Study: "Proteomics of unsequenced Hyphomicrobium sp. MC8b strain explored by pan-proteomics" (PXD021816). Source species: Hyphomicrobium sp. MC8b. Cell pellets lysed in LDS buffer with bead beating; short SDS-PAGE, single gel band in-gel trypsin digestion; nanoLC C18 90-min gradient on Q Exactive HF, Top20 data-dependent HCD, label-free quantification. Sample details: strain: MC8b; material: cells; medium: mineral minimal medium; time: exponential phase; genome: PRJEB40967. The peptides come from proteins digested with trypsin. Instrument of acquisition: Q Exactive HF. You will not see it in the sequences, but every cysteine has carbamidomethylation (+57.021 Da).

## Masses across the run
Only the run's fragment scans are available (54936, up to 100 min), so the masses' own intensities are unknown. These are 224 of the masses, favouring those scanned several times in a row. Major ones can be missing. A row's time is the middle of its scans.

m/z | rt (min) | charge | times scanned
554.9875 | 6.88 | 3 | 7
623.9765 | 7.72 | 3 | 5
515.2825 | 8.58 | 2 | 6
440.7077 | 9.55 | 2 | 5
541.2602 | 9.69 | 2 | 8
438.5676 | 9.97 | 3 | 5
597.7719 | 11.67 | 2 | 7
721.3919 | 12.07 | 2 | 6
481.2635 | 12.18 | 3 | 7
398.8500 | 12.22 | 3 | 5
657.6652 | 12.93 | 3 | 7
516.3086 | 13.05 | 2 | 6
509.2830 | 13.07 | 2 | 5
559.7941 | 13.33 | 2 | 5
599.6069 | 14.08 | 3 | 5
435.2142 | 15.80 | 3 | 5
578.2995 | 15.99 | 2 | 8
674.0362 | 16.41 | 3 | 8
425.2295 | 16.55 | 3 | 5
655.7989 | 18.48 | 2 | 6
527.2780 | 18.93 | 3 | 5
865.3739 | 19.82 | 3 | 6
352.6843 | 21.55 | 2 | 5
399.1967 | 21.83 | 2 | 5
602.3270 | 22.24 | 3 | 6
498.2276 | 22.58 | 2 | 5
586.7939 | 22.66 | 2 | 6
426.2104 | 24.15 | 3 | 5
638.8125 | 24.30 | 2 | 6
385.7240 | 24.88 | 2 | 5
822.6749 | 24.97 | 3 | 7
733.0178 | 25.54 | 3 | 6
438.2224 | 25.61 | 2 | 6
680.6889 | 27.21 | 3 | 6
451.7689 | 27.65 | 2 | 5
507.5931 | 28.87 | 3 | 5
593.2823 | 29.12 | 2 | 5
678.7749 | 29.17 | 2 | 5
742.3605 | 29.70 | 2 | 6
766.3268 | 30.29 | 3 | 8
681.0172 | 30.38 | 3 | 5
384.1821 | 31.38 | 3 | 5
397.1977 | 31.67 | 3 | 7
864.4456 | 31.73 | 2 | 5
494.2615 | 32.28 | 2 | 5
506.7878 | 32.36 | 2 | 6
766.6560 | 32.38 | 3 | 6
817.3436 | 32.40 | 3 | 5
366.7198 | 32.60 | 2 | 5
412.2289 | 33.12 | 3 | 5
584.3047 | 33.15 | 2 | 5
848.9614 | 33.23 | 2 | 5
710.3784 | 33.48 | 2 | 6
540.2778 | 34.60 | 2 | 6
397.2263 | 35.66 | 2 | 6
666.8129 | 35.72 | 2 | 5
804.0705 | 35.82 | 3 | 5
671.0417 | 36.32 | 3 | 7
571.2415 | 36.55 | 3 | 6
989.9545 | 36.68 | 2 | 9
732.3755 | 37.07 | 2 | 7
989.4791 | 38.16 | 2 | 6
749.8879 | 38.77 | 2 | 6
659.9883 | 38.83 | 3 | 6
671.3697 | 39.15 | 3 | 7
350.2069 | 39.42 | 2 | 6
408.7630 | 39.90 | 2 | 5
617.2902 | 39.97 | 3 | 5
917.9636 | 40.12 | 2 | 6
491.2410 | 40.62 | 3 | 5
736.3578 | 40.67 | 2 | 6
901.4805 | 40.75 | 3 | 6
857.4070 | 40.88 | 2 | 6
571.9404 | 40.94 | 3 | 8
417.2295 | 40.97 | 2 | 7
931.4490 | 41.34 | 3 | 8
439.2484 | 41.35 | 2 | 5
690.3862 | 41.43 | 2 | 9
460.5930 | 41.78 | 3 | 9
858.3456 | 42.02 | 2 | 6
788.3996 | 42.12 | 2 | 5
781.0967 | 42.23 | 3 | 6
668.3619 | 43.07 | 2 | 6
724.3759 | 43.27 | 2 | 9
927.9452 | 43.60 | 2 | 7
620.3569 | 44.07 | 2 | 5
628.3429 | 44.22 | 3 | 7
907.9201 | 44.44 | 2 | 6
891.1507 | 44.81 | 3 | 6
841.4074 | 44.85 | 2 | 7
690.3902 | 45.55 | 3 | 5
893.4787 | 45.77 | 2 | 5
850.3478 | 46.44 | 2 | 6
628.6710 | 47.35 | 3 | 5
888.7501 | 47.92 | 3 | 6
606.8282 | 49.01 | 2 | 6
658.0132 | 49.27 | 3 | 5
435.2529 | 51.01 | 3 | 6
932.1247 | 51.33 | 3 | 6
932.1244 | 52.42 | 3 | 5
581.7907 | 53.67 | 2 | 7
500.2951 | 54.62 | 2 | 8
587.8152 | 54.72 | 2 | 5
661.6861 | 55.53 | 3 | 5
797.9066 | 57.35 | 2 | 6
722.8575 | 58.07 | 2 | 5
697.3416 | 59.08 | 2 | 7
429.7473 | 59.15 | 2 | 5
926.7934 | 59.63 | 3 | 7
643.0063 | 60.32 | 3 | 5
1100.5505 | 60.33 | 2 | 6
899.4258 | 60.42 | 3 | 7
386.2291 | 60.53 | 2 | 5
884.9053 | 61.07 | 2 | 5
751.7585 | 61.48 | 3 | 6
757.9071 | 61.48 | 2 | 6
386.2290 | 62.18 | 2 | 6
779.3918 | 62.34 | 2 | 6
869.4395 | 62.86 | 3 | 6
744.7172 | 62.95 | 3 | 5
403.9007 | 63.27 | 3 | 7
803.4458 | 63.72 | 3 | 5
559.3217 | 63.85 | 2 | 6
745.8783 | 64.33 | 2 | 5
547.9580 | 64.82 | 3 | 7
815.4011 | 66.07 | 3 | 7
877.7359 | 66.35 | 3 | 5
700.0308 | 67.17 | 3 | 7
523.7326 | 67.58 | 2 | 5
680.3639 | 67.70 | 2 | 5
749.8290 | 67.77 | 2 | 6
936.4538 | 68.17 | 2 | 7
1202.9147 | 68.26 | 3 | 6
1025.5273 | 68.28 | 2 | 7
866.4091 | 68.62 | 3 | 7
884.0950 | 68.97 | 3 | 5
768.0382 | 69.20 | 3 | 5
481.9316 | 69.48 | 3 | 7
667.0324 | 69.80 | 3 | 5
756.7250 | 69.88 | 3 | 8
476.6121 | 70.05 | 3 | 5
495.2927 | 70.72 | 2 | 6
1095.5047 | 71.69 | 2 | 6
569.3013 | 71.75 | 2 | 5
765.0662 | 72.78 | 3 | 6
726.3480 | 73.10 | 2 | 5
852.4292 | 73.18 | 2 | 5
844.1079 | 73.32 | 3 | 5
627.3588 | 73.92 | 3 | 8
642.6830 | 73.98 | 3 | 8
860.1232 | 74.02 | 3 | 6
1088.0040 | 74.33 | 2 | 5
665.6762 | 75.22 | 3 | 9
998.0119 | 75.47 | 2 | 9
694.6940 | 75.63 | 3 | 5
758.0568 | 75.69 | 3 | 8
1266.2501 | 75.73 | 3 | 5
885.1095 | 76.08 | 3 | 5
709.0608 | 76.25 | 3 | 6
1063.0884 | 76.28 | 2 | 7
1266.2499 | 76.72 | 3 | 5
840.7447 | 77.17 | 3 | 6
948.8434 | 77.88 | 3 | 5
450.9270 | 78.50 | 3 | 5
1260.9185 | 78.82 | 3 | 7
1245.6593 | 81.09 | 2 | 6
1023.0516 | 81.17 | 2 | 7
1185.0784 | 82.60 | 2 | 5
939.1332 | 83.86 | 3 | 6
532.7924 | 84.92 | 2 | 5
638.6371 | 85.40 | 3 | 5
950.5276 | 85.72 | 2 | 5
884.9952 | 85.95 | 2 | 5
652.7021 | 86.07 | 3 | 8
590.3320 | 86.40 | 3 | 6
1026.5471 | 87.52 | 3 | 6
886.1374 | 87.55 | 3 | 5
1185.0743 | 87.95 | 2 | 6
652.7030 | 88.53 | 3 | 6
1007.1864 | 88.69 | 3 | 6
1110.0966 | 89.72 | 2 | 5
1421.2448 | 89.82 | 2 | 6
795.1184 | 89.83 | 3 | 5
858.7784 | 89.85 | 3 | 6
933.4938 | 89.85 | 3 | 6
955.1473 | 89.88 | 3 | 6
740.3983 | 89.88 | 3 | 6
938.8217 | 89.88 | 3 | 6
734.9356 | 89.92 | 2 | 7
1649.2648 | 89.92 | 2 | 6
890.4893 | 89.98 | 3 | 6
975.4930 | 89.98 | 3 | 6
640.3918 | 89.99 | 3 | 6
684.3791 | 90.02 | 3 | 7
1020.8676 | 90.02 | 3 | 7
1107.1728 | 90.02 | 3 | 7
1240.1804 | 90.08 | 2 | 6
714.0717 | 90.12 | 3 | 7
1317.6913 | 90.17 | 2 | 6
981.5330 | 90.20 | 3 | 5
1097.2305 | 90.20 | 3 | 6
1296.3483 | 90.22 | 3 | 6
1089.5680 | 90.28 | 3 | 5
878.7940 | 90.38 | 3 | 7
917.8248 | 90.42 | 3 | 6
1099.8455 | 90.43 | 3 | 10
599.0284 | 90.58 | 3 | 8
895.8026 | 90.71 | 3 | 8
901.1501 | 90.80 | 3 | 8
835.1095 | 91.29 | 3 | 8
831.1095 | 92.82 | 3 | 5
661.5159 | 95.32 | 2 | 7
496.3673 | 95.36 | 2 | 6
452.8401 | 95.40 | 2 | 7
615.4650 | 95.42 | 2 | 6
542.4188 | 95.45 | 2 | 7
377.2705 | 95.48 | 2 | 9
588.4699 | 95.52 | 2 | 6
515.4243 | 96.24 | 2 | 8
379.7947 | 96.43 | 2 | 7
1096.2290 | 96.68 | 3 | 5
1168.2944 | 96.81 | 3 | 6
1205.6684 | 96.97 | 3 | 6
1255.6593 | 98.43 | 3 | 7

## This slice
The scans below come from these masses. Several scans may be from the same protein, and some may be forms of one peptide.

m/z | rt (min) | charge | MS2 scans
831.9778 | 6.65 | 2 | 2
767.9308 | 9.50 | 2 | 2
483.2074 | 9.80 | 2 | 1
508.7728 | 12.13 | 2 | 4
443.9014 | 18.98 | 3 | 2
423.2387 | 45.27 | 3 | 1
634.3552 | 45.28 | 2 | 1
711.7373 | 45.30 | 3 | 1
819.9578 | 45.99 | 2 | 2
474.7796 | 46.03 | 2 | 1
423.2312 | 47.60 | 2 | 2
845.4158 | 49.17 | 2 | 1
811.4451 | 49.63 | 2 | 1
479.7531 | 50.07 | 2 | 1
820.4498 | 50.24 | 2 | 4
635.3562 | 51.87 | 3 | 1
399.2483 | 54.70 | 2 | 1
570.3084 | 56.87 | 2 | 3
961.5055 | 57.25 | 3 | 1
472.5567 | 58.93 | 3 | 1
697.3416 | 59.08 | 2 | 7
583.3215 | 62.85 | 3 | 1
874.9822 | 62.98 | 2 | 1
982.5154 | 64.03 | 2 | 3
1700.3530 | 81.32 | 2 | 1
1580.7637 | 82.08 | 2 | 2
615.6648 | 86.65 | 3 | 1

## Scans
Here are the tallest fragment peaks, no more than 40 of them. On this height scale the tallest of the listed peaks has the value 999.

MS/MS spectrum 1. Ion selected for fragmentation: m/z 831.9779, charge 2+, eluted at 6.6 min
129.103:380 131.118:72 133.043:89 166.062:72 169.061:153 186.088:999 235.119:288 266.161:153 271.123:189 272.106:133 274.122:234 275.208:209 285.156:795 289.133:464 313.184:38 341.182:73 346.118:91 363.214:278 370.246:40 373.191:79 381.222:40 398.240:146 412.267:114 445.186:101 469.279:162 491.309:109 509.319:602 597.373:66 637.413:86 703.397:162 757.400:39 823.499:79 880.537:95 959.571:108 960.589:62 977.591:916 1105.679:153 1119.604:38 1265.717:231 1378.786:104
Fragment matches:
y1-H2O: 129.103
C(cam) immonium: 133.043
b2-NH3: 169.061
b2: 186.088
int PH: 235.119
int HK: 266.161
int LC: 274.122
y2: 275.208
b3: 285.156
int CK: 289.133
int PGSV: 341.182
int KPH: 363.214
a4: 370.246
int VLC: 373.191
b4: 398.240
y3: 412.267
int PGSVK: 469.279
y4-H2O: 491.309
y4: 509.319
y5: 637.413
y8: 880.537
y9-H2O: 959.571
y9: 977.591
y10: 1105.679
y11: 1265.717
y12: 1378.786
Rank 1: GQVLCKPGSVKPHKK
Estimated probability: 99%
Source protein: Elongation factor Tu (tuf, A0A1I7ND00, Hyphomicrobium facile)

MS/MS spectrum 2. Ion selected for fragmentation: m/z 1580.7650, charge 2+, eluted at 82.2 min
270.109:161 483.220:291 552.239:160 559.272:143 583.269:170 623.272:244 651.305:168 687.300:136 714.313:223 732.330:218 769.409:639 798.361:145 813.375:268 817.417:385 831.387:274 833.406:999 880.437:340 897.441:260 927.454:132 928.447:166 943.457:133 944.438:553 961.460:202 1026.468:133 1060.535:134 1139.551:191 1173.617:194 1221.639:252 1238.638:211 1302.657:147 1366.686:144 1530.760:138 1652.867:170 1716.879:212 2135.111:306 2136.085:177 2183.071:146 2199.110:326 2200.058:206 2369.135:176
Fragment matches:
int PGD: 270.109
int PGDNV: 483.220
y4: 552.239
y5-CH4SO: 559.272
b6-H2O: 583.269
y5: 623.272
int PIAM(ox)EE: 687.300
b7-H2O: 714.313
b7: 732.330
y7-CH4SO: 769.409
b8-H2O: 813.375
b8: 831.387
y7: 833.406
y8-H2O: 943.457
b9-H2O: 944.438
y8: 961.460
y9: 1060.535
y10: 1173.617
y11: 1302.657
y13: 1530.760
y15-CH4SO: 1652.867
y15: 1716.879
y20: 2199.110
b21: 2200.058
Rank 1: LAEGTEMVMPGDNVSVT(fo)VELVQPIAM(ox)EEK
Estimated probability: 35%
Source protein: Elongation factor Tu (tuf, A0A1I7ND00, Hyphomicrobium facile), if the peptide is right

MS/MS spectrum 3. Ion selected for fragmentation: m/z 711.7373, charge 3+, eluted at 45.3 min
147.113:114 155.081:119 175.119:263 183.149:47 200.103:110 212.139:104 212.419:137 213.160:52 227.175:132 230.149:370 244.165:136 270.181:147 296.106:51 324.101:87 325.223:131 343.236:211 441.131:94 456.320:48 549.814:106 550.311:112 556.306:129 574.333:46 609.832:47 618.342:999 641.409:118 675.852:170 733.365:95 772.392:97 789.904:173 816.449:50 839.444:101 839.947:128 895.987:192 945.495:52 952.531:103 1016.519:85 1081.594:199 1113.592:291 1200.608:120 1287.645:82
Fragment matches:
y1: 175.119
b2-H2O: 212.139
int LV: 213.160
int IL: 227.175
b2: 230.149
b3-H2O: 325.223
b3: 343.236
b4: 456.320
y9++: 549.814
y9++ isotope: 550.311
y10-NH3++: 609.832
y10++: 618.342
y11++: 675.852
y12++: 733.365
y6-NH3: 772.392
y13++: 789.904
y14++: 839.444
y14++ isotope: 839.947
y15++: 895.987
y16++: 952.531
y9-NH3: 1081.594
Rank 1: TKILVIDDHPIVLQGCRR
Estimated probability: 99%
Source protein: DNA-binding response regulator, NarL/FixJ family, contains REC and HTH domains (SAMN04488557_2190, A0A1I7NHB8, Hyphomicrobium facile)

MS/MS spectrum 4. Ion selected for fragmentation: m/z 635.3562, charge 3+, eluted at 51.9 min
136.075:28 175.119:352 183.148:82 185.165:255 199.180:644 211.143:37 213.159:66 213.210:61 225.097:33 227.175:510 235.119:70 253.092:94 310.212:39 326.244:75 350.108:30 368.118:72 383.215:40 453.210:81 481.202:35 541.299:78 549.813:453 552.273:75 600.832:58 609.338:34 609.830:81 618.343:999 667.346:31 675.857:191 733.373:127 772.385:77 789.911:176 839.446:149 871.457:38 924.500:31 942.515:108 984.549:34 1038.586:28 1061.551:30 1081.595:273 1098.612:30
Relative to scan 3, this peptide measures about 229.14 Da lighter. The peaks in common include that scan's y1, y9++, y10++, y11++, y12++, y13++ and y14++. Shifted by that mass: that scan's b4 to 227.175 (b2 here).
Fragment matches:
y1: 175.119
int PI-CO: 183.148
int LV-CO: 185.165
a2: 199.180
int PI: 211.143
int LV: 213.159
int DH-CO: 225.097
b2: 227.175
int HP: 235.119
int DH: 253.092
int PIV: 310.212
b3: 326.244
int DDH: 368.118
int IDDH: 481.202
y9-NH3++: 541.299
y9++: 549.813
y10-NH3++: 609.830
y10++: 618.343
y11-NH3++: 667.346
y11++: 675.857
y12++: 733.373
y6-NH3: 772.385
y13++: 789.911
y14++: 839.446
y7-NH3: 871.457
y8-NH3: 984.549
y9-NH3: 1081.595
y9: 1098.612
Rank 1: ILVIDDHPIVLQGCRR
Estimated probability: 90%
Source protein: DNA-binding response regulator, NarL/FixJ family, contains REC and HTH domains (SAMN04488557_2190, A0A1I7NHB8, Hyphomicrobium facile)

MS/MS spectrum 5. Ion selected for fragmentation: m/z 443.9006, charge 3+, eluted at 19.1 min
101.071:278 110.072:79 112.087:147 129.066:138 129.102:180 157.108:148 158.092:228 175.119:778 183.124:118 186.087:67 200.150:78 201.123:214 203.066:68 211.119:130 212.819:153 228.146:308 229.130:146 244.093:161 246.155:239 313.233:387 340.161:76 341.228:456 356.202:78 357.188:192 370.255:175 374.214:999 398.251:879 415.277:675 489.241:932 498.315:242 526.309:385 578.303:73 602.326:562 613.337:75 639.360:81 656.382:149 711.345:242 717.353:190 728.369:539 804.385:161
Fragment matches: nothing assigned
Rank 1: unknown

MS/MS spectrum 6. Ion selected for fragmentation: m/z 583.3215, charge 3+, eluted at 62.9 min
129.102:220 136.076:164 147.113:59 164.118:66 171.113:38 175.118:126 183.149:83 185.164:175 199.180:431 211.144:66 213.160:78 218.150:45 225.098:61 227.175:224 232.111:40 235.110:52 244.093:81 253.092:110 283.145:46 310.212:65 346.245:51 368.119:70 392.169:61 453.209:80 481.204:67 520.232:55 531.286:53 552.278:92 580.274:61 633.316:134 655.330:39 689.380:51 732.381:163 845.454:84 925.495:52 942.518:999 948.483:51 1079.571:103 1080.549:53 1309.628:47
Compared with scan 4, the neutral mass is about 156.10 Da lighter. Shared peaks include scan 4's b2 and y1. Shifted by that mass, divided by the ion's charge: that scan's y9 to 942.518 (y8 here), y12++ to 655.330 (y11++ here).
Fragment matches:
y1: 175.118
int PI-CO: 183.149
int LV-CO: 185.164
a2: 199.180
int PI: 211.144
int LV: 213.160
int DH-CO: 225.098
b2: 227.175
int DH: 253.092
int PIV: 310.212
int DDH: 368.119
y3: 392.169
int IDDH: 481.204
y4: 520.232
y5: 633.316
y11++: 655.330
y6: 732.381
y7: 845.454
y8-NH3: 925.495
y8: 942.518
y9: 1079.571
y11: 1309.628
Rank 1: ILVIDDHPIVLQGCR
Estimated probability: 99%
Source protein: DNA-binding response regulator, NarL/FixJ family, contains REC and HTH domains (SAMN04488557_2190, A0A1I7NHB8, Hyphomicrobium facile)

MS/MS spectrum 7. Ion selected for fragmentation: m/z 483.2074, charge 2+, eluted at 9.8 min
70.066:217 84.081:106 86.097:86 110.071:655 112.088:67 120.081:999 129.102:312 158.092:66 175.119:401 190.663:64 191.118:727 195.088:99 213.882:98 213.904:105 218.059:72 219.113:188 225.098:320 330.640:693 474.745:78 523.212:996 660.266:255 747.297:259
Fragment matches:
H immonium: 110.071
R-NH3 immonium: 112.088
F immonium: 120.081
y1-NH3: 158.092
y1: 175.119
a2: 191.118
int HG: 195.088
int GC: 218.059
b2: 219.113
int SH: 225.098
y5++: 330.640
y4: 523.212
y6: 747.297
Rank 1: AFSHGCMR
Estimated probability: 95%
Source protein: ErfK/YbiS/YcfS/YnhG family protein (HYPDE_36783, N0B7Q5, Hyphomicrobium denitrificans)

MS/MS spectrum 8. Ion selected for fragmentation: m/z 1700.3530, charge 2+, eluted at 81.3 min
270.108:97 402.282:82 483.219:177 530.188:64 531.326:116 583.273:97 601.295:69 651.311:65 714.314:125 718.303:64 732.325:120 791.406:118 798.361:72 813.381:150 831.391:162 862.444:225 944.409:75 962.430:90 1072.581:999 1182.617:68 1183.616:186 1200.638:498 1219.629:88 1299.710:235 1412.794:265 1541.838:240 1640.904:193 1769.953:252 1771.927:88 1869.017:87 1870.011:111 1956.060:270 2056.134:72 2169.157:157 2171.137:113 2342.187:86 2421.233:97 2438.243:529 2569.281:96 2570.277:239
Fragment matches:
int PGD: 270.108
y3: 402.282
int PGDNV: 483.219
y4: 531.326
b6-H2O: 583.273
b7-H2O: 714.314
b7: 732.325
y6: 791.406
b8-H2O: 813.381
b8: 831.391
y7: 862.444
b9-H2O: 944.409
b9: 962.430
y9: 1072.581
y10-H2O: 1182.617
y10-NH3: 1183.616
y10: 1200.638
y22++: 1219.629
y11: 1299.710
y12: 1412.794
y13: 1541.838
y14: 1640.904
y15: 1769.953
y16: 1869.017
y16 isotope: 1870.011
y17: 1956.060
y19: 2169.157
y22-NH3: 2421.233
y22: 2438.243
y23: 2569.281
y23 isotope: 2570.277
Rank 1: LAEGTEMVMPGDNVSVT(fo)VELVQPIAMEEKVR
Estimated probability: 90%
Source protein: Elongation factor Tu (tuf, A0A1I7ND00, Hyphomicrobium facile)

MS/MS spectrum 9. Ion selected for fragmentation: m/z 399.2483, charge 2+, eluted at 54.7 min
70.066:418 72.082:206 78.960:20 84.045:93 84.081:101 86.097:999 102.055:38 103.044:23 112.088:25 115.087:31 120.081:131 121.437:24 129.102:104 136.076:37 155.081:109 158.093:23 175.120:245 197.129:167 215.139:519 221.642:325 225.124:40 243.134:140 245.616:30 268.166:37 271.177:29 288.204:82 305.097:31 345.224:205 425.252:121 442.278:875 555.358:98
Fragment matches:
P immonium: 70.066
E-H2O immonium: 84.045
L/I immonium: 86.097
a1: 102.055
R-NH3 immonium: 112.088
int PG: 155.081
y1-NH3: 158.093
y1: 175.120
a2: 215.139
y4++: 221.642
b2-H2O: 225.124
b2: 243.134
int LPG: 268.166
y2-NH3: 271.177
y2: 288.204
y3: 345.224
y4-NH3: 425.252
y4: 442.278
y5: 555.358
Rank 1: ELLPGLR
Estimated probability: 90%
Source protein: ErfK/YbiS/YcfS/YnhG family protein (HYPDE_36783, N0B7Q5, Hyphomicrobium denitrificans)

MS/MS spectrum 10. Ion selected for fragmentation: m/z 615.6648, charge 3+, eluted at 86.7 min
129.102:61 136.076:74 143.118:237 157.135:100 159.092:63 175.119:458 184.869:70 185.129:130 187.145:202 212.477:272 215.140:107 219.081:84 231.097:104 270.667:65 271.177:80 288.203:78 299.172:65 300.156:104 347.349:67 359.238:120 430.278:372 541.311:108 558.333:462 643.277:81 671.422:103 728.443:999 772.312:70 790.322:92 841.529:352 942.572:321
Fragment matches:
a2: 157.135
y1: 175.119
b2: 185.129
int IT-CO: 187.145
int IT: 215.140
int ET: 231.097
y2-NH3: 271.177
y2: 288.203
int GLQ: 299.172
b3: 300.156
y3: 359.238
y4: 430.278
y5-NH3: 541.311
y5: 558.333
b6-H2O: 643.277
y6: 671.422
y7: 728.443
b7-H2O: 772.312
b7: 790.322
y8: 841.529
y9: 942.572
Rank 1: LADMETEITLGLQAALR
Estimated probability: 99%
Source protein: glutaryl-CoA dehydrogenase (ETF) (SAMN04488557_0199, A0A1I7MTX7, Hyphomicrobium facile)

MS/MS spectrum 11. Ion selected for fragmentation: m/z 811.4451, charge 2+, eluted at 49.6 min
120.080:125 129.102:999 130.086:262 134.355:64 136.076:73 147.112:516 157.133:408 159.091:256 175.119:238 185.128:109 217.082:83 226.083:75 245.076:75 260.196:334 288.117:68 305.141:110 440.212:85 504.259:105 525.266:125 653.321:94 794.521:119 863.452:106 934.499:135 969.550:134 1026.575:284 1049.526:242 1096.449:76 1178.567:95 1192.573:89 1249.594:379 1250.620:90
Fragment matches:
y1-H2O: 129.102
y1-NH3: 130.086
y1: 147.112
a2: 157.133
b2: 185.128
int DE-CO: 217.082
int DE: 245.076
y2: 260.196
b11++: 525.266
b7: 653.321
b9: 863.452
b10: 934.499
y9: 969.550
y10: 1026.575
b11: 1049.526
b12: 1178.567
b13: 1249.594
Rank 1: ALN(-nh3)GEKGPLADEAIIK
Estimated probability: 70%
Source protein: Elongation factor Tu (tuf, A0A1I7ND00, Hyphomicrobium facile), if the peptide is right

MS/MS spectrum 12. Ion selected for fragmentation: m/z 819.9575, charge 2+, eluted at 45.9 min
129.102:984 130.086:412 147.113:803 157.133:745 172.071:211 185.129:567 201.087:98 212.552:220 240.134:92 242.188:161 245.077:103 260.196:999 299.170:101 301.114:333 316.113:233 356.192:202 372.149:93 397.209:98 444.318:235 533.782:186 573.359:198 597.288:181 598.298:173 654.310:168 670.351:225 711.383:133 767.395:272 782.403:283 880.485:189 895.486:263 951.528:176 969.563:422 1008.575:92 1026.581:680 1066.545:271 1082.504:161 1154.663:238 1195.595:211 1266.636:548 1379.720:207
Fragment matches:
y1-H2O: 129.102
y1-NH3: 130.086
y1: 147.113
a2: 157.133
int NG: 172.071
b2: 185.129
int EA: 201.087
y2-H2O: 242.188
int DE: 245.077
y2: 260.196
b3: 299.170
int NGE: 301.114
int ADE: 316.113
b4: 356.192
int PLAD: 397.209
y4: 444.318
b11++: 533.782
y5: 573.359
int PLADEA: 597.288
b12++: 598.298
b7: 670.351
b8: 767.395
b9: 880.485
b10: 951.528
y9: 969.563
y10-H2O: 1008.575
y10: 1026.581
b11: 1066.545
y11: 1154.663
b12: 1195.595
b13: 1266.636
b14: 1379.720
Rank 1: ALNGEKGPLADEAIIK
Estimated probability: 99%
Source protein: Elongation factor Tu (tuf, A0A1I7ND00, Hyphomicrobium facile)

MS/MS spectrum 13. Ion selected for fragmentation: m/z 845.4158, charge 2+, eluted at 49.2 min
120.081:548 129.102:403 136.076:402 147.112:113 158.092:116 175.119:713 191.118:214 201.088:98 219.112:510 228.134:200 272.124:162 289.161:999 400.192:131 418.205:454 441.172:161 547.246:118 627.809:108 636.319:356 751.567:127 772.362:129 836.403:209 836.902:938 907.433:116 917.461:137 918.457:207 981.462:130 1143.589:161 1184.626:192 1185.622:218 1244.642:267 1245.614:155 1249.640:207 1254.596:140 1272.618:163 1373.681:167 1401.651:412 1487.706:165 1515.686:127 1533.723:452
Fragment matches:
F immonium: 120.081
Y immonium: 136.076
y1-NH3: 158.092
y1: 175.119
a2: 191.118
b2: 219.112
int LN: 228.134
y3: 289.161
y4-H2O: 400.192
y4: 418.205
b4: 441.172
y5: 547.246
b11-H2O++: 627.809
y7-NH3: 772.362
precursor-H2O++: 836.403
precursor-NH3++: 836.902
b10: 1143.589
y11: 1249.640
b11-H2O: 1254.596
b11: 1272.618
b12: 1401.651
a14: 1487.706
b14: 1515.686
Rank 1: FAAEAYILNKEEGGR plus a sodium ion in place of a proton (+21.982 Da), site not determined
Estimated probability: 40%
Source protein: Elongation factor Tu (tuf, A0A1I7ND00, Hyphomicrobium facile), if the peptide is right

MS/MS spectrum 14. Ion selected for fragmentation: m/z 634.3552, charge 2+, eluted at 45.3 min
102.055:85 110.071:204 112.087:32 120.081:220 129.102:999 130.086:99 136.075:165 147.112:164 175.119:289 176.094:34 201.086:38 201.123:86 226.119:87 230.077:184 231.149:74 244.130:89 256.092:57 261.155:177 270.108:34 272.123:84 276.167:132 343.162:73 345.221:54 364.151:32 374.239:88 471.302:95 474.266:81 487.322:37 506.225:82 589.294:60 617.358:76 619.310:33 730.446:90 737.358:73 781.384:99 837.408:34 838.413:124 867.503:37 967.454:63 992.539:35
Fragment matches:
E immonium: 102.055
F immonium: 120.081
y1-H2O: 129.102
y1-NH3: 130.086
Y immonium: 136.075
y1: 147.112
y2-NH3: 244.130
y2: 261.155
int AAE: 272.123
b2: 276.167
int AAEA: 343.162
int EAY: 364.151
y3: 374.239
y4: 487.322
b7: 781.384
y9: 992.539
Rank 1: KFAAEAYILNK
Estimated probability: 99%
Source protein: Elongation factor Tu (tuf, A0A1I7ND00, Hyphomicrobium facile)

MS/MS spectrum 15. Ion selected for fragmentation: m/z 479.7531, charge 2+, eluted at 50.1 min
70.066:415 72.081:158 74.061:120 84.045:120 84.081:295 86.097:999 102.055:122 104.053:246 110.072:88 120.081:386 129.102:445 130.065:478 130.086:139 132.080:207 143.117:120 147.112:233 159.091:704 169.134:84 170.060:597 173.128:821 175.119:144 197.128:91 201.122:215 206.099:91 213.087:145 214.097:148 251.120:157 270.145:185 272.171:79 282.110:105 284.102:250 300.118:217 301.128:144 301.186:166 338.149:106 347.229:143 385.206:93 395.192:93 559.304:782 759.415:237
Fragment matches:
P immonium: 70.066
V immonium: 72.081
K-NH3 immonium: 84.081
L/I immonium: 86.097
y1-H2O: 129.102
y1-NH3: 130.086
y1: 147.112
W immonium: 159.091
int PDS-H2O: 282.110
b2-NH3: 284.102
int PDS: 300.118
b2: 301.128
y3: 347.229
y5: 559.304
Rank 1: WNVPDSIK
Estimated probability: 99%
Source protein: ErfK/YbiS/YcfS/YnhG family protein (HYPDE_36783, N0B7Q5, Hyphomicrobium denitrificans)

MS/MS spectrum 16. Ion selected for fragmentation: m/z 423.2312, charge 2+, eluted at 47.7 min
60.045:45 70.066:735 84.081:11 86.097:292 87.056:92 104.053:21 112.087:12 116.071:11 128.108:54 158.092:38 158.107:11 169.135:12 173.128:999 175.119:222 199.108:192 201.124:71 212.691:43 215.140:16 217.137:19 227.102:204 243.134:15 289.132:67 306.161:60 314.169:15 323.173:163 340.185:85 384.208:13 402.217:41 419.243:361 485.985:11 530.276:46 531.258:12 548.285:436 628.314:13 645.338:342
Fragment matches:
a1: 60.045
P immonium: 70.066
L/I immonium: 86.097
M immonium: 104.053
R-NH3 immonium: 112.087
y1-NH3: 158.092
a2: 173.128
y1: 175.119
int PE-CO: 199.108
b2: 201.124
int EL-CO: 215.140
int PE: 227.102
int EL: 243.134
y2-NH3: 289.132
y2: 306.161
y5-H2O++: 314.169
y5++: 323.173
int LPE: 340.185
y3-NH3: 402.217
y3: 419.243
y4-H2O: 530.276
y4-NH3: 531.258
y4: 548.285
y5-NH3: 628.314
y5: 645.338
Rank 1: SLPELMR
Estimated probability: 99%
Source protein: DNA-binding response regulator, NarL/FixJ family, contains REC and HTH domains (SAMN04488557_2190, A0A1I7NHB8, Hyphomicrobium facile)

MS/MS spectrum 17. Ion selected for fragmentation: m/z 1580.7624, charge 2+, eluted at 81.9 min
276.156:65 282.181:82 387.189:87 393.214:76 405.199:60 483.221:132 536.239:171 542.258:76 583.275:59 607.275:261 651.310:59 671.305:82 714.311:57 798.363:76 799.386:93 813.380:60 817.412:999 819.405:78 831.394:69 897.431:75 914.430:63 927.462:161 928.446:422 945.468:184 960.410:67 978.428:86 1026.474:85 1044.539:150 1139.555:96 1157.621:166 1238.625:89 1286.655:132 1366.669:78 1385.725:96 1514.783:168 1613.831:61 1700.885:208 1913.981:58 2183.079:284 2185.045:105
Fragment matches:
y2: 276.156
int PIA: 282.181
y3-H2O: 387.189
y3: 405.199
int PGDNV: 483.221
y4: 536.239
b6-H2O: 583.275
y5: 607.275
int PIAMEE: 671.305
b7-H2O: 714.311
b8-H2O: 813.380
y7: 817.412
b8: 831.394
b9-CH4SO: 914.430
y8-H2O: 927.462
y8-NH3: 928.446
y8: 945.468
b9-H2O: 960.410
b9: 978.428
y9: 1044.539
y10: 1157.621
y11: 1286.655
y12: 1385.725
y13: 1514.783
y14: 1613.831
y15: 1700.885
y17: 1913.981
y20: 2183.079
Rank 1: LAEGTEMVM(ox)PGDNVSVT(fo)VELVQPIAMEEK
Estimated probability: 90%
Source protein: Elongation factor Tu (tuf, A0A1I7ND00, Hyphomicrobium facile)

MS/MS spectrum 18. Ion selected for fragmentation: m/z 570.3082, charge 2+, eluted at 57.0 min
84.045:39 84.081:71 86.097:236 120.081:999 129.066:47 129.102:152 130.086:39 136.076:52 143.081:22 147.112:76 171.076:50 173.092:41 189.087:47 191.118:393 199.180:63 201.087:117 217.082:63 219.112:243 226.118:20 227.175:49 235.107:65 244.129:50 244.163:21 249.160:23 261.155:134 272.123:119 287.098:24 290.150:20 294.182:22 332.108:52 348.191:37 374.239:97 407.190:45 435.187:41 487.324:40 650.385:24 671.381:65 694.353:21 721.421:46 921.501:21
Relative to scan 14, the neutral mass is about 128.09 Da lighter. Recurring here: scan 14's y1, y2, y3 and y4.
Fragment matches:
E-H2O immonium: 84.045
K-NH3 immonium: 84.081
L/I immonium: 86.097
F immonium: 120.081
y1-H2O: 129.102
y1-NH3: 130.086
Y immonium: 136.076
int AA: 143.081
y1: 147.112
int AE-CO: 173.092
a2: 191.118
int IL-CO: 199.180
int AE: 201.087
b2: 219.112
int IL: 227.175
int AY: 235.107
y2-NH3: 244.129
y2: 261.155
int AAE: 272.123
b3: 290.150
int AYI: 348.191
y3: 374.239
int AEAY: 435.187
y4: 487.324
y5: 650.385
y6: 721.421
y8: 921.501
Rank 1: FAAEAYILNK
Estimated probability: 99%
Source protein: Elongation factor Tu (tuf, A0A1I7ND00, Hyphomicrobium facile)

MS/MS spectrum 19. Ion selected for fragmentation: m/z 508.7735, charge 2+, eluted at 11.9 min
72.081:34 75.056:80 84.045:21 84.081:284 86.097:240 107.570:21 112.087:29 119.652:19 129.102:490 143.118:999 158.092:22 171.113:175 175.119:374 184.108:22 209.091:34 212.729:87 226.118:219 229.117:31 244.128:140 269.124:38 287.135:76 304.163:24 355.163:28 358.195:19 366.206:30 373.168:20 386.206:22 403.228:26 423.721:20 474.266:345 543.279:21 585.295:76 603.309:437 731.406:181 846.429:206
Fragment matches:
V immonium: 72.081
E-H2O immonium: 84.045
K-NH3 immonium: 84.081
L/I immonium: 86.097
R-NH3 immonium: 112.087
a2: 143.118
y1-NH3: 158.092
b2: 171.113
y1: 175.119
int ID: 229.117
int DK: 244.128
y2-NH3: 287.135
y2: 304.163
int DKE-H2O: 355.163
y6++: 366.206
int DKE: 373.168
y3-NH3: 386.206
y3: 403.228
y7++: 423.721
y4: 474.266
b5: 543.279
y5-H2O: 585.295
y5: 603.309
y6: 731.406
y7: 846.429
Rank 1: GIDKEAVER
Estimated probability: 99%
Source protein: Elongation factor Tu (tuf, A0A1I7ND00, Hyphomicrobium facile)

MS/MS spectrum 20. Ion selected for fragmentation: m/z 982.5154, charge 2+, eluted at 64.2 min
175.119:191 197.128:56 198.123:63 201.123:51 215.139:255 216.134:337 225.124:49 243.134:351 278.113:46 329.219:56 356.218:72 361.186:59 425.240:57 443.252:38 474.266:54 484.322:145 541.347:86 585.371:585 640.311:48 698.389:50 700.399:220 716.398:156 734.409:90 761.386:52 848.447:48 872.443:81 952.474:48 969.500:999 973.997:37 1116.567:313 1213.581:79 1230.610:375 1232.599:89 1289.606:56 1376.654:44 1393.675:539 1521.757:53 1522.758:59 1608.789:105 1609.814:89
Fragment matches:
y1: 175.119
int PV: 197.128
int SK-H2O: 198.123
int LS: 201.123
a2: 215.139
int SK: 216.134
b2-H2O: 225.124
b2: 243.134
int YN: 278.113
int LSK: 329.219
b3: 356.218
b4-H2O: 425.240
b4: 443.252
y4: 484.322
y5: 585.371
y6: 700.399
b6-H2O: 716.398
b6: 734.409
y13++: 761.386
b7: 848.447
y8: 872.443
y9-NH3: 952.474
y9: 969.500
precursor-NH3++: 973.997
y10: 1116.567
y11-NH3: 1213.581
y11: 1230.610
y12-NH3: 1376.654
y12: 1393.675
y13: 1521.757
y13 isotope: 1522.758
y14: 1608.789
Rank 1: ELLSKYNFPGDDTPVIR
Estimated probability: 90%
Source protein: Elongation factor Tu (tuf, A0A1I7ND00, Hyphomicrobium facile)

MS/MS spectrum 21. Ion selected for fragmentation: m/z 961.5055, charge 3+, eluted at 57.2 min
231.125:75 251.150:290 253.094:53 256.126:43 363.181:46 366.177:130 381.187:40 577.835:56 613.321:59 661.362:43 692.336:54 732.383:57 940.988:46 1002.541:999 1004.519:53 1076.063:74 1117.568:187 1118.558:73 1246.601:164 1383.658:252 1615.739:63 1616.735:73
Fragment matches: nothing assigned
Rank 1: no confident match

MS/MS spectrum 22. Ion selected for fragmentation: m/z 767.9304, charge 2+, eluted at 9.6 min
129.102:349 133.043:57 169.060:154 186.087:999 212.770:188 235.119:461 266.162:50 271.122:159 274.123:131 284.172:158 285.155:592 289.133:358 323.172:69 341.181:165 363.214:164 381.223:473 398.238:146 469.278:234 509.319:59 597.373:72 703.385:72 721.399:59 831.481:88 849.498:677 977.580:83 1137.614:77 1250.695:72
Compared with scan 1, this peptide measures about 128.10 Da lighter. Shared peaks include that scan's b2, b3 and b4. Moved by the same mass: scan 1's y3 to 284.172 (y2 here), y4 to 381.223 (y3 here), y5 to 509.319 (y4 here), y9 to 849.498 (y8 here), y10 to 977.580 (y9 here).
Fragment matches:
y1-H2O: 129.102
C(cam) immonium: 133.043
b2-NH3: 169.060
b2: 186.087
int PH: 235.119
y2-H2O: 266.162
int LC: 274.123
y2: 284.172
b3: 285.155
int CK: 289.133
int PGSV: 341.181
y3-H2O: 363.214
y3: 381.223
b4: 398.238
int PGSVK: 469.278
y4: 509.319
y8-H2O: 831.481
y8: 849.498
y9: 977.580
y10: 1137.614
y11: 1250.695
Rank 1: GQVLCKPGSVKPHK
Estimated probability: 99%
Source protein: Elongation factor Tu (tuf, A0A1I7ND00, Hyphomicrobium facile)

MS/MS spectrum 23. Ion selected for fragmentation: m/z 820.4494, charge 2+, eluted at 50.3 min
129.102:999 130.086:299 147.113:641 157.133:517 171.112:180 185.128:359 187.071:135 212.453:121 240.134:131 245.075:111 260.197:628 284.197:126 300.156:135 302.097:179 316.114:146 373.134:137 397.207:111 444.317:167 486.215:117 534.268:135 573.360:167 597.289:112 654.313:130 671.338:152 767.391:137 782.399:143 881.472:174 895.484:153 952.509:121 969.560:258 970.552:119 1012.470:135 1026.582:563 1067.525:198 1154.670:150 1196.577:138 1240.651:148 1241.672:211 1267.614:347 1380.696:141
Against scan 12, the neutral mass is about 0.98 Da heavier. Recurring here: that scan's b2, y1, y2, y4, y5, y9, y10 and y11. Shifted by that mass, divided by the ion's charge: scan 12's b3 to 300.156, b7 to 671.338, b9 to 881.472, b10 to 952.509, b11++ to 534.268.
Fragment matches:
y1-H2O: 129.102
y1-NH3: 130.086
y1: 147.113
a2: 157.133
b2: 185.128
int GE: 187.071
int DE: 245.075
y2: 260.197
b3: 300.156
int N(deam)GE: 302.097
int ADE: 316.114
int PLAD: 397.207
y4: 444.317
b5: 486.215
b11++: 534.268
y5: 573.360
b6-NH3: 597.289
b7-NH3: 654.313
b7: 671.338
b9: 881.472
b10: 952.509
y9: 969.560
y10: 1026.582
y11: 1154.670
b12: 1196.577
b13: 1267.614
b14: 1380.696
Rank 1: ALN(deam)GEKGPLADEAIIK
Estimated probability: 99%
Source protein: Elongation factor Tu (tuf, A0A1I7ND00, Hyphomicrobium facile)

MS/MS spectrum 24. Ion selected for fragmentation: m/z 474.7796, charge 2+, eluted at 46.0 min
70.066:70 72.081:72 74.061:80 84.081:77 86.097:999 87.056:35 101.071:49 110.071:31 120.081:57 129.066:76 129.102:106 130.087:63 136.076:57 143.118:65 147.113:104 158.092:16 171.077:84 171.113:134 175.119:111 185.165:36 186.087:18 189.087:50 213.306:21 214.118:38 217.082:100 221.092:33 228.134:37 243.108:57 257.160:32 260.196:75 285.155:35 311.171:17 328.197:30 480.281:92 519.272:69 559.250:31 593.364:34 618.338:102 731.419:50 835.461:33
Fragment matches:
K-NH3 immonium: 84.081
L/I immonium: 86.097
N immonium: 87.056
int GA-CO: 101.071
int GA: 129.066
y1-H2O: 129.102
y1-NH3: 130.087
Y immonium: 136.076
a2: 143.118
y1: 147.113
int AN-CO: 158.092
b2: 171.113
int AN: 186.087
int GY: 221.092
int GAN: 243.108
y2: 260.196
b6-NH3: 559.250
y5: 593.364
y8: 835.461
Rank 1: LGANGYILK
Estimated probability: 99%
Source protein: DNA-binding response regulator, NarL/FixJ family, contains REC and HTH domains (SAMN04488557_2190, A0A1I7NHB8, Hyphomicrobium facile)

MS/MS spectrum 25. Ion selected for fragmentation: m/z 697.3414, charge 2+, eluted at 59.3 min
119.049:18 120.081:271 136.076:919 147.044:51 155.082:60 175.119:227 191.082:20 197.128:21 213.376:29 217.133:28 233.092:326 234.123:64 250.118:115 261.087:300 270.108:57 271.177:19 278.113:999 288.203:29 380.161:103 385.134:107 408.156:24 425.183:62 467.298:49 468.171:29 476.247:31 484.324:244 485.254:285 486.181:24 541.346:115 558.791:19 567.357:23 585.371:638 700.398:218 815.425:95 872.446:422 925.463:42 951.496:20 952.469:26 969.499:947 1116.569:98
Against scan 20, this peptide measures about 570.35 Da lighter. Recurring here: that scan's y1, y4, y5, y6, y8, y9 and y10.
Fragment matches:
F immonium: 120.081
Y immonium: 136.076
int PG: 155.082
y1: 175.119
int PV: 197.128
a2: 250.118
b2-NH3: 261.087
int PGD: 270.108
y2-NH3: 271.177
b2: 278.113
y2: 288.203
int PGDD: 385.134
b3-NH3: 408.156
b3: 425.183
y4-NH3: 467.298
y9-H2O++: 476.247
y4: 484.324
y9++: 485.254
int PGDDT: 486.181
y10++: 558.791
y5-H2O: 567.357
y5: 585.371
y6: 700.398
y7: 815.425
y8: 872.446
y9-H2O: 951.496
y9-NH3: 952.469
y9: 969.499
y10: 1116.569
Rank 1: YNFPGDDTPVIR
Estimated probability: 99%
Source protein: Elongation factor Tu (tuf, A0A1I7ND00, Hyphomicrobium facile)

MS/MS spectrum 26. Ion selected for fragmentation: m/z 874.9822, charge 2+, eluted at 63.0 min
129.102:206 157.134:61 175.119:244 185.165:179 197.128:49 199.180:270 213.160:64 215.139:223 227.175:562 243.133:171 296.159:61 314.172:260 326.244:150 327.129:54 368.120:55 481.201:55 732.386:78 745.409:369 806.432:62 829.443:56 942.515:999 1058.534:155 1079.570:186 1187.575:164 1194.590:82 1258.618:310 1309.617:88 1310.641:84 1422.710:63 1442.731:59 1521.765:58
Fragment matches:
y1: 175.119
int LV-CO: 185.165
a2: 199.180
int LV: 213.160
b2: 227.175
b3: 326.244
int DDH: 368.120
int IDDH: 481.201
y6: 732.386
b7: 806.432
y8: 942.515
y9: 1079.570
y10: 1194.590
y11: 1309.617
y12: 1422.710
y13: 1521.765
Rank 1: ILVIDDHPIVLQGCR with an M+1 precursor
Estimated probability: 99%
Source protein: DNA-binding response regulator, NarL/FixJ family, contains REC and HTH domains (SAMN04488557_2190, A0A1I7NHB8, Hyphomicrobium facile)

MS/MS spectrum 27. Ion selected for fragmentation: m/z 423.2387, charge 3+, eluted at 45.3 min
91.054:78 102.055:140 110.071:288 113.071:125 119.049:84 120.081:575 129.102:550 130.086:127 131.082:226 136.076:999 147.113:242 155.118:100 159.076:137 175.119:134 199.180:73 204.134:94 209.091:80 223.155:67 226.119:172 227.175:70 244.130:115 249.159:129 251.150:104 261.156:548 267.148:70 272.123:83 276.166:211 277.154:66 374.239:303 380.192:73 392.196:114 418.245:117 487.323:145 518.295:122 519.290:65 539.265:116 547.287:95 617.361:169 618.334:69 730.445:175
The same neutral mass as scan 14, at another charge and at about the same time. Shared peaks include scan 14's y1, y2, y3 and y4.
Fragment matches:
E immonium: 102.055
F immonium: 120.081
y1-H2O: 129.102
y1-NH3: 130.086
y2++: 131.082
Y immonium: 136.076
y1: 147.113
int IL-CO: 199.180
int IL: 227.175
y2-NH3: 244.130
int YI-CO: 249.159
y2: 261.156
int AAE: 272.123
int YI: 277.154
y3: 374.239
b4: 418.245
y4: 487.323
a5: 519.290
b5: 547.287
Rank 1: KFAAEAYILNK
Estimated probability: 99%
Source protein: Elongation factor Tu (tuf, A0A1I7ND00, Hyphomicrobium facile)

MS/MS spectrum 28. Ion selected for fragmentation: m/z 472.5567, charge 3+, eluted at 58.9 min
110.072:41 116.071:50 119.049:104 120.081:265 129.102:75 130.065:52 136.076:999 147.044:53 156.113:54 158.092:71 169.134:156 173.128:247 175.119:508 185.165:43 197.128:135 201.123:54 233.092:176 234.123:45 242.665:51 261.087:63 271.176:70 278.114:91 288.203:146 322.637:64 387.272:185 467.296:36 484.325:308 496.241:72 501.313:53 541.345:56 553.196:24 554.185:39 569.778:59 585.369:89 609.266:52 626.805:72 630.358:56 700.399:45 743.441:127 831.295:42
Against scan 25, the neutral mass is about 21.98 Da heavier. Recurring here: that scan's b2, y1, y2, y4, y5 and y6. Shifted by that mass, divided by the ion's charge: scan 25's y9++ to 496.241, y10++ to 569.778.
Fragment matches:
F immonium: 120.081
Y immonium: 136.076
y1-NH3: 158.092
int PV-CO: 169.134
y1: 175.119
int PV: 197.128
y4++: 242.665
b2-NH3: 261.087
y2-NH3: 271.176
b2: 278.114
y2: 288.203
y3: 387.272
y4-NH3: 467.296
y4: 484.325
y9++: 496.241
y10++: 569.778
y5: 585.369
y11++: 626.805
y6: 700.399
b7: 831.295
Rank 1: YNFPGDDTPVIR and a sodium ion in place of a proton (+21.982 Da), position not fixed by the fragments
Estimated probability: 90%
Source protein: Elongation factor Tu (tuf, A0A1I7ND00, Hyphomicrobium facile)

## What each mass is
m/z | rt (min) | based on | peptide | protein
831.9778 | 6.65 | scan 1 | GQVLCKPGSVKPHKK | tuf
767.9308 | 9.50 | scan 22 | GQVLCKPGSVKPHK | tuf
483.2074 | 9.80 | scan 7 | AFSHGCMR | ErfK/YbiS/YcfS/YnhG family protein (N0B7Q5)
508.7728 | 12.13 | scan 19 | GIDKEAVER | tuf
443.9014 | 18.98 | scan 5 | unknown | -
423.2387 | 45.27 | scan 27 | KFAAEAYILNK | tuf
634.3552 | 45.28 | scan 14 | KFAAEAYILNK | tuf
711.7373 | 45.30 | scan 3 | TKILVIDDHPIVLQGCRR | DNA-binding response regulator, NarL/FixJ family, contains REC and HTH domains (A0A1I7NHB8)
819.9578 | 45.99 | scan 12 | ALNGEKGPLADEAIIK | tuf
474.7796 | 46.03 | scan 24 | LGANGYILK | DNA-binding response regulator, NarL/FixJ family, contains REC and HTH domains (A0A1I7NHB8)
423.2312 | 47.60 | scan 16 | SLPELMR | DNA-binding response regulator, NarL/FixJ family, contains REC and HTH domains (A0A1I7NHB8)
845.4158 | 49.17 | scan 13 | FAAEAYILNKEEGGR plus a sodium ion in place of a proton (+21.982 Da), site not determined (only a guess) | tuf, if the peptide is right
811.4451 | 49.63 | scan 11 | ALN(-nh3)GEKGPLADEAIIK (uncertain) | tuf, if the peptide is right
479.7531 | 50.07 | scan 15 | WNVPDSIK | ErfK/YbiS/YcfS/YnhG family protein (N0B7Q5)
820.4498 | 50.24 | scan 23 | ALN(deam)GEKGPLADEAIIK | tuf
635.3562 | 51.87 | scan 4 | ILVIDDHPIVLQGCRR | DNA-binding response regulator, NarL/FixJ family, contains REC and HTH domains (A0A1I7NHB8)
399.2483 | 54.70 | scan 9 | ELLPGLR | ErfK/YbiS/YcfS/YnhG family protein (N0B7Q5)
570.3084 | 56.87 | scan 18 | FAAEAYILNK | tuf
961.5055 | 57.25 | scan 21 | unknown | -
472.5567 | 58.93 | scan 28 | YNFPGDDTPVIR plus a sodium ion in place of a proton (+21.982 Da), site not determined | tuf
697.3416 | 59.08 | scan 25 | YNFPGDDTPVIR | tuf
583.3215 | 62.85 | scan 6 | ILVIDDHPIVLQGCR | DNA-binding response regulator, NarL/FixJ family, contains REC and HTH domains (A0A1I7NHB8)
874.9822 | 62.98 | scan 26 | ILVIDDHPIVLQGCR with an M+1 precursor | DNA-binding response regulator, NarL/FixJ family, contains REC and HTH domains (A0A1I7NHB8)
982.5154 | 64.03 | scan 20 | ELLSKYNFPGDDTPVIR | tuf
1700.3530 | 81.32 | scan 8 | LAEGTEMVMPGDNVSVT(fo)VELVQPIAMEEKVR | tuf
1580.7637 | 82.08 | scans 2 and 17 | LAEGTEMVM(ox)PGDNVSVT(fo)VELVQPIAMEEK | tuf
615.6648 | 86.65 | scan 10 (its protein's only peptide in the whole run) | LADMETEITLGLQAALR | glutaryl-CoA dehydrogenase (ETF) (A0A1I7MTX7) (rests on one peptide)

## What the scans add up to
- Scans 1, 8, 12, 14, 17, 18, 19, 20, 22, 23, 25, 27 and 28: 10 peptides of Elongation factor Tu (tuf, A0A1I7ND00, Hyphomicrobium facile). These scans cover residues 162-178, 184-199, 289-322 and 352-382 of its 402 residues. Scans 2, 11 and 13 may belong here too.
- Scans 3, 4, 6, 16, 24 and 26: 5 peptides of DNA-binding response regulator, NarL/FixJ family, contains REC and HTH domains (SAMN04488557_2190, A0A1I7NHB8, Hyphomicrobium facile). These scans cover residues 2-19, 97-105 and 195-201 of its 229 residues.
- Scans 7, 9 and 15: 3 peptides of ErfK/YbiS/YcfS/YnhG family protein (HYPDE_36783, N0B7Q5, Hyphomicrobium denitrificans). These scans cover residues 432-439, 442-448 and 525-532 of its 676 residues.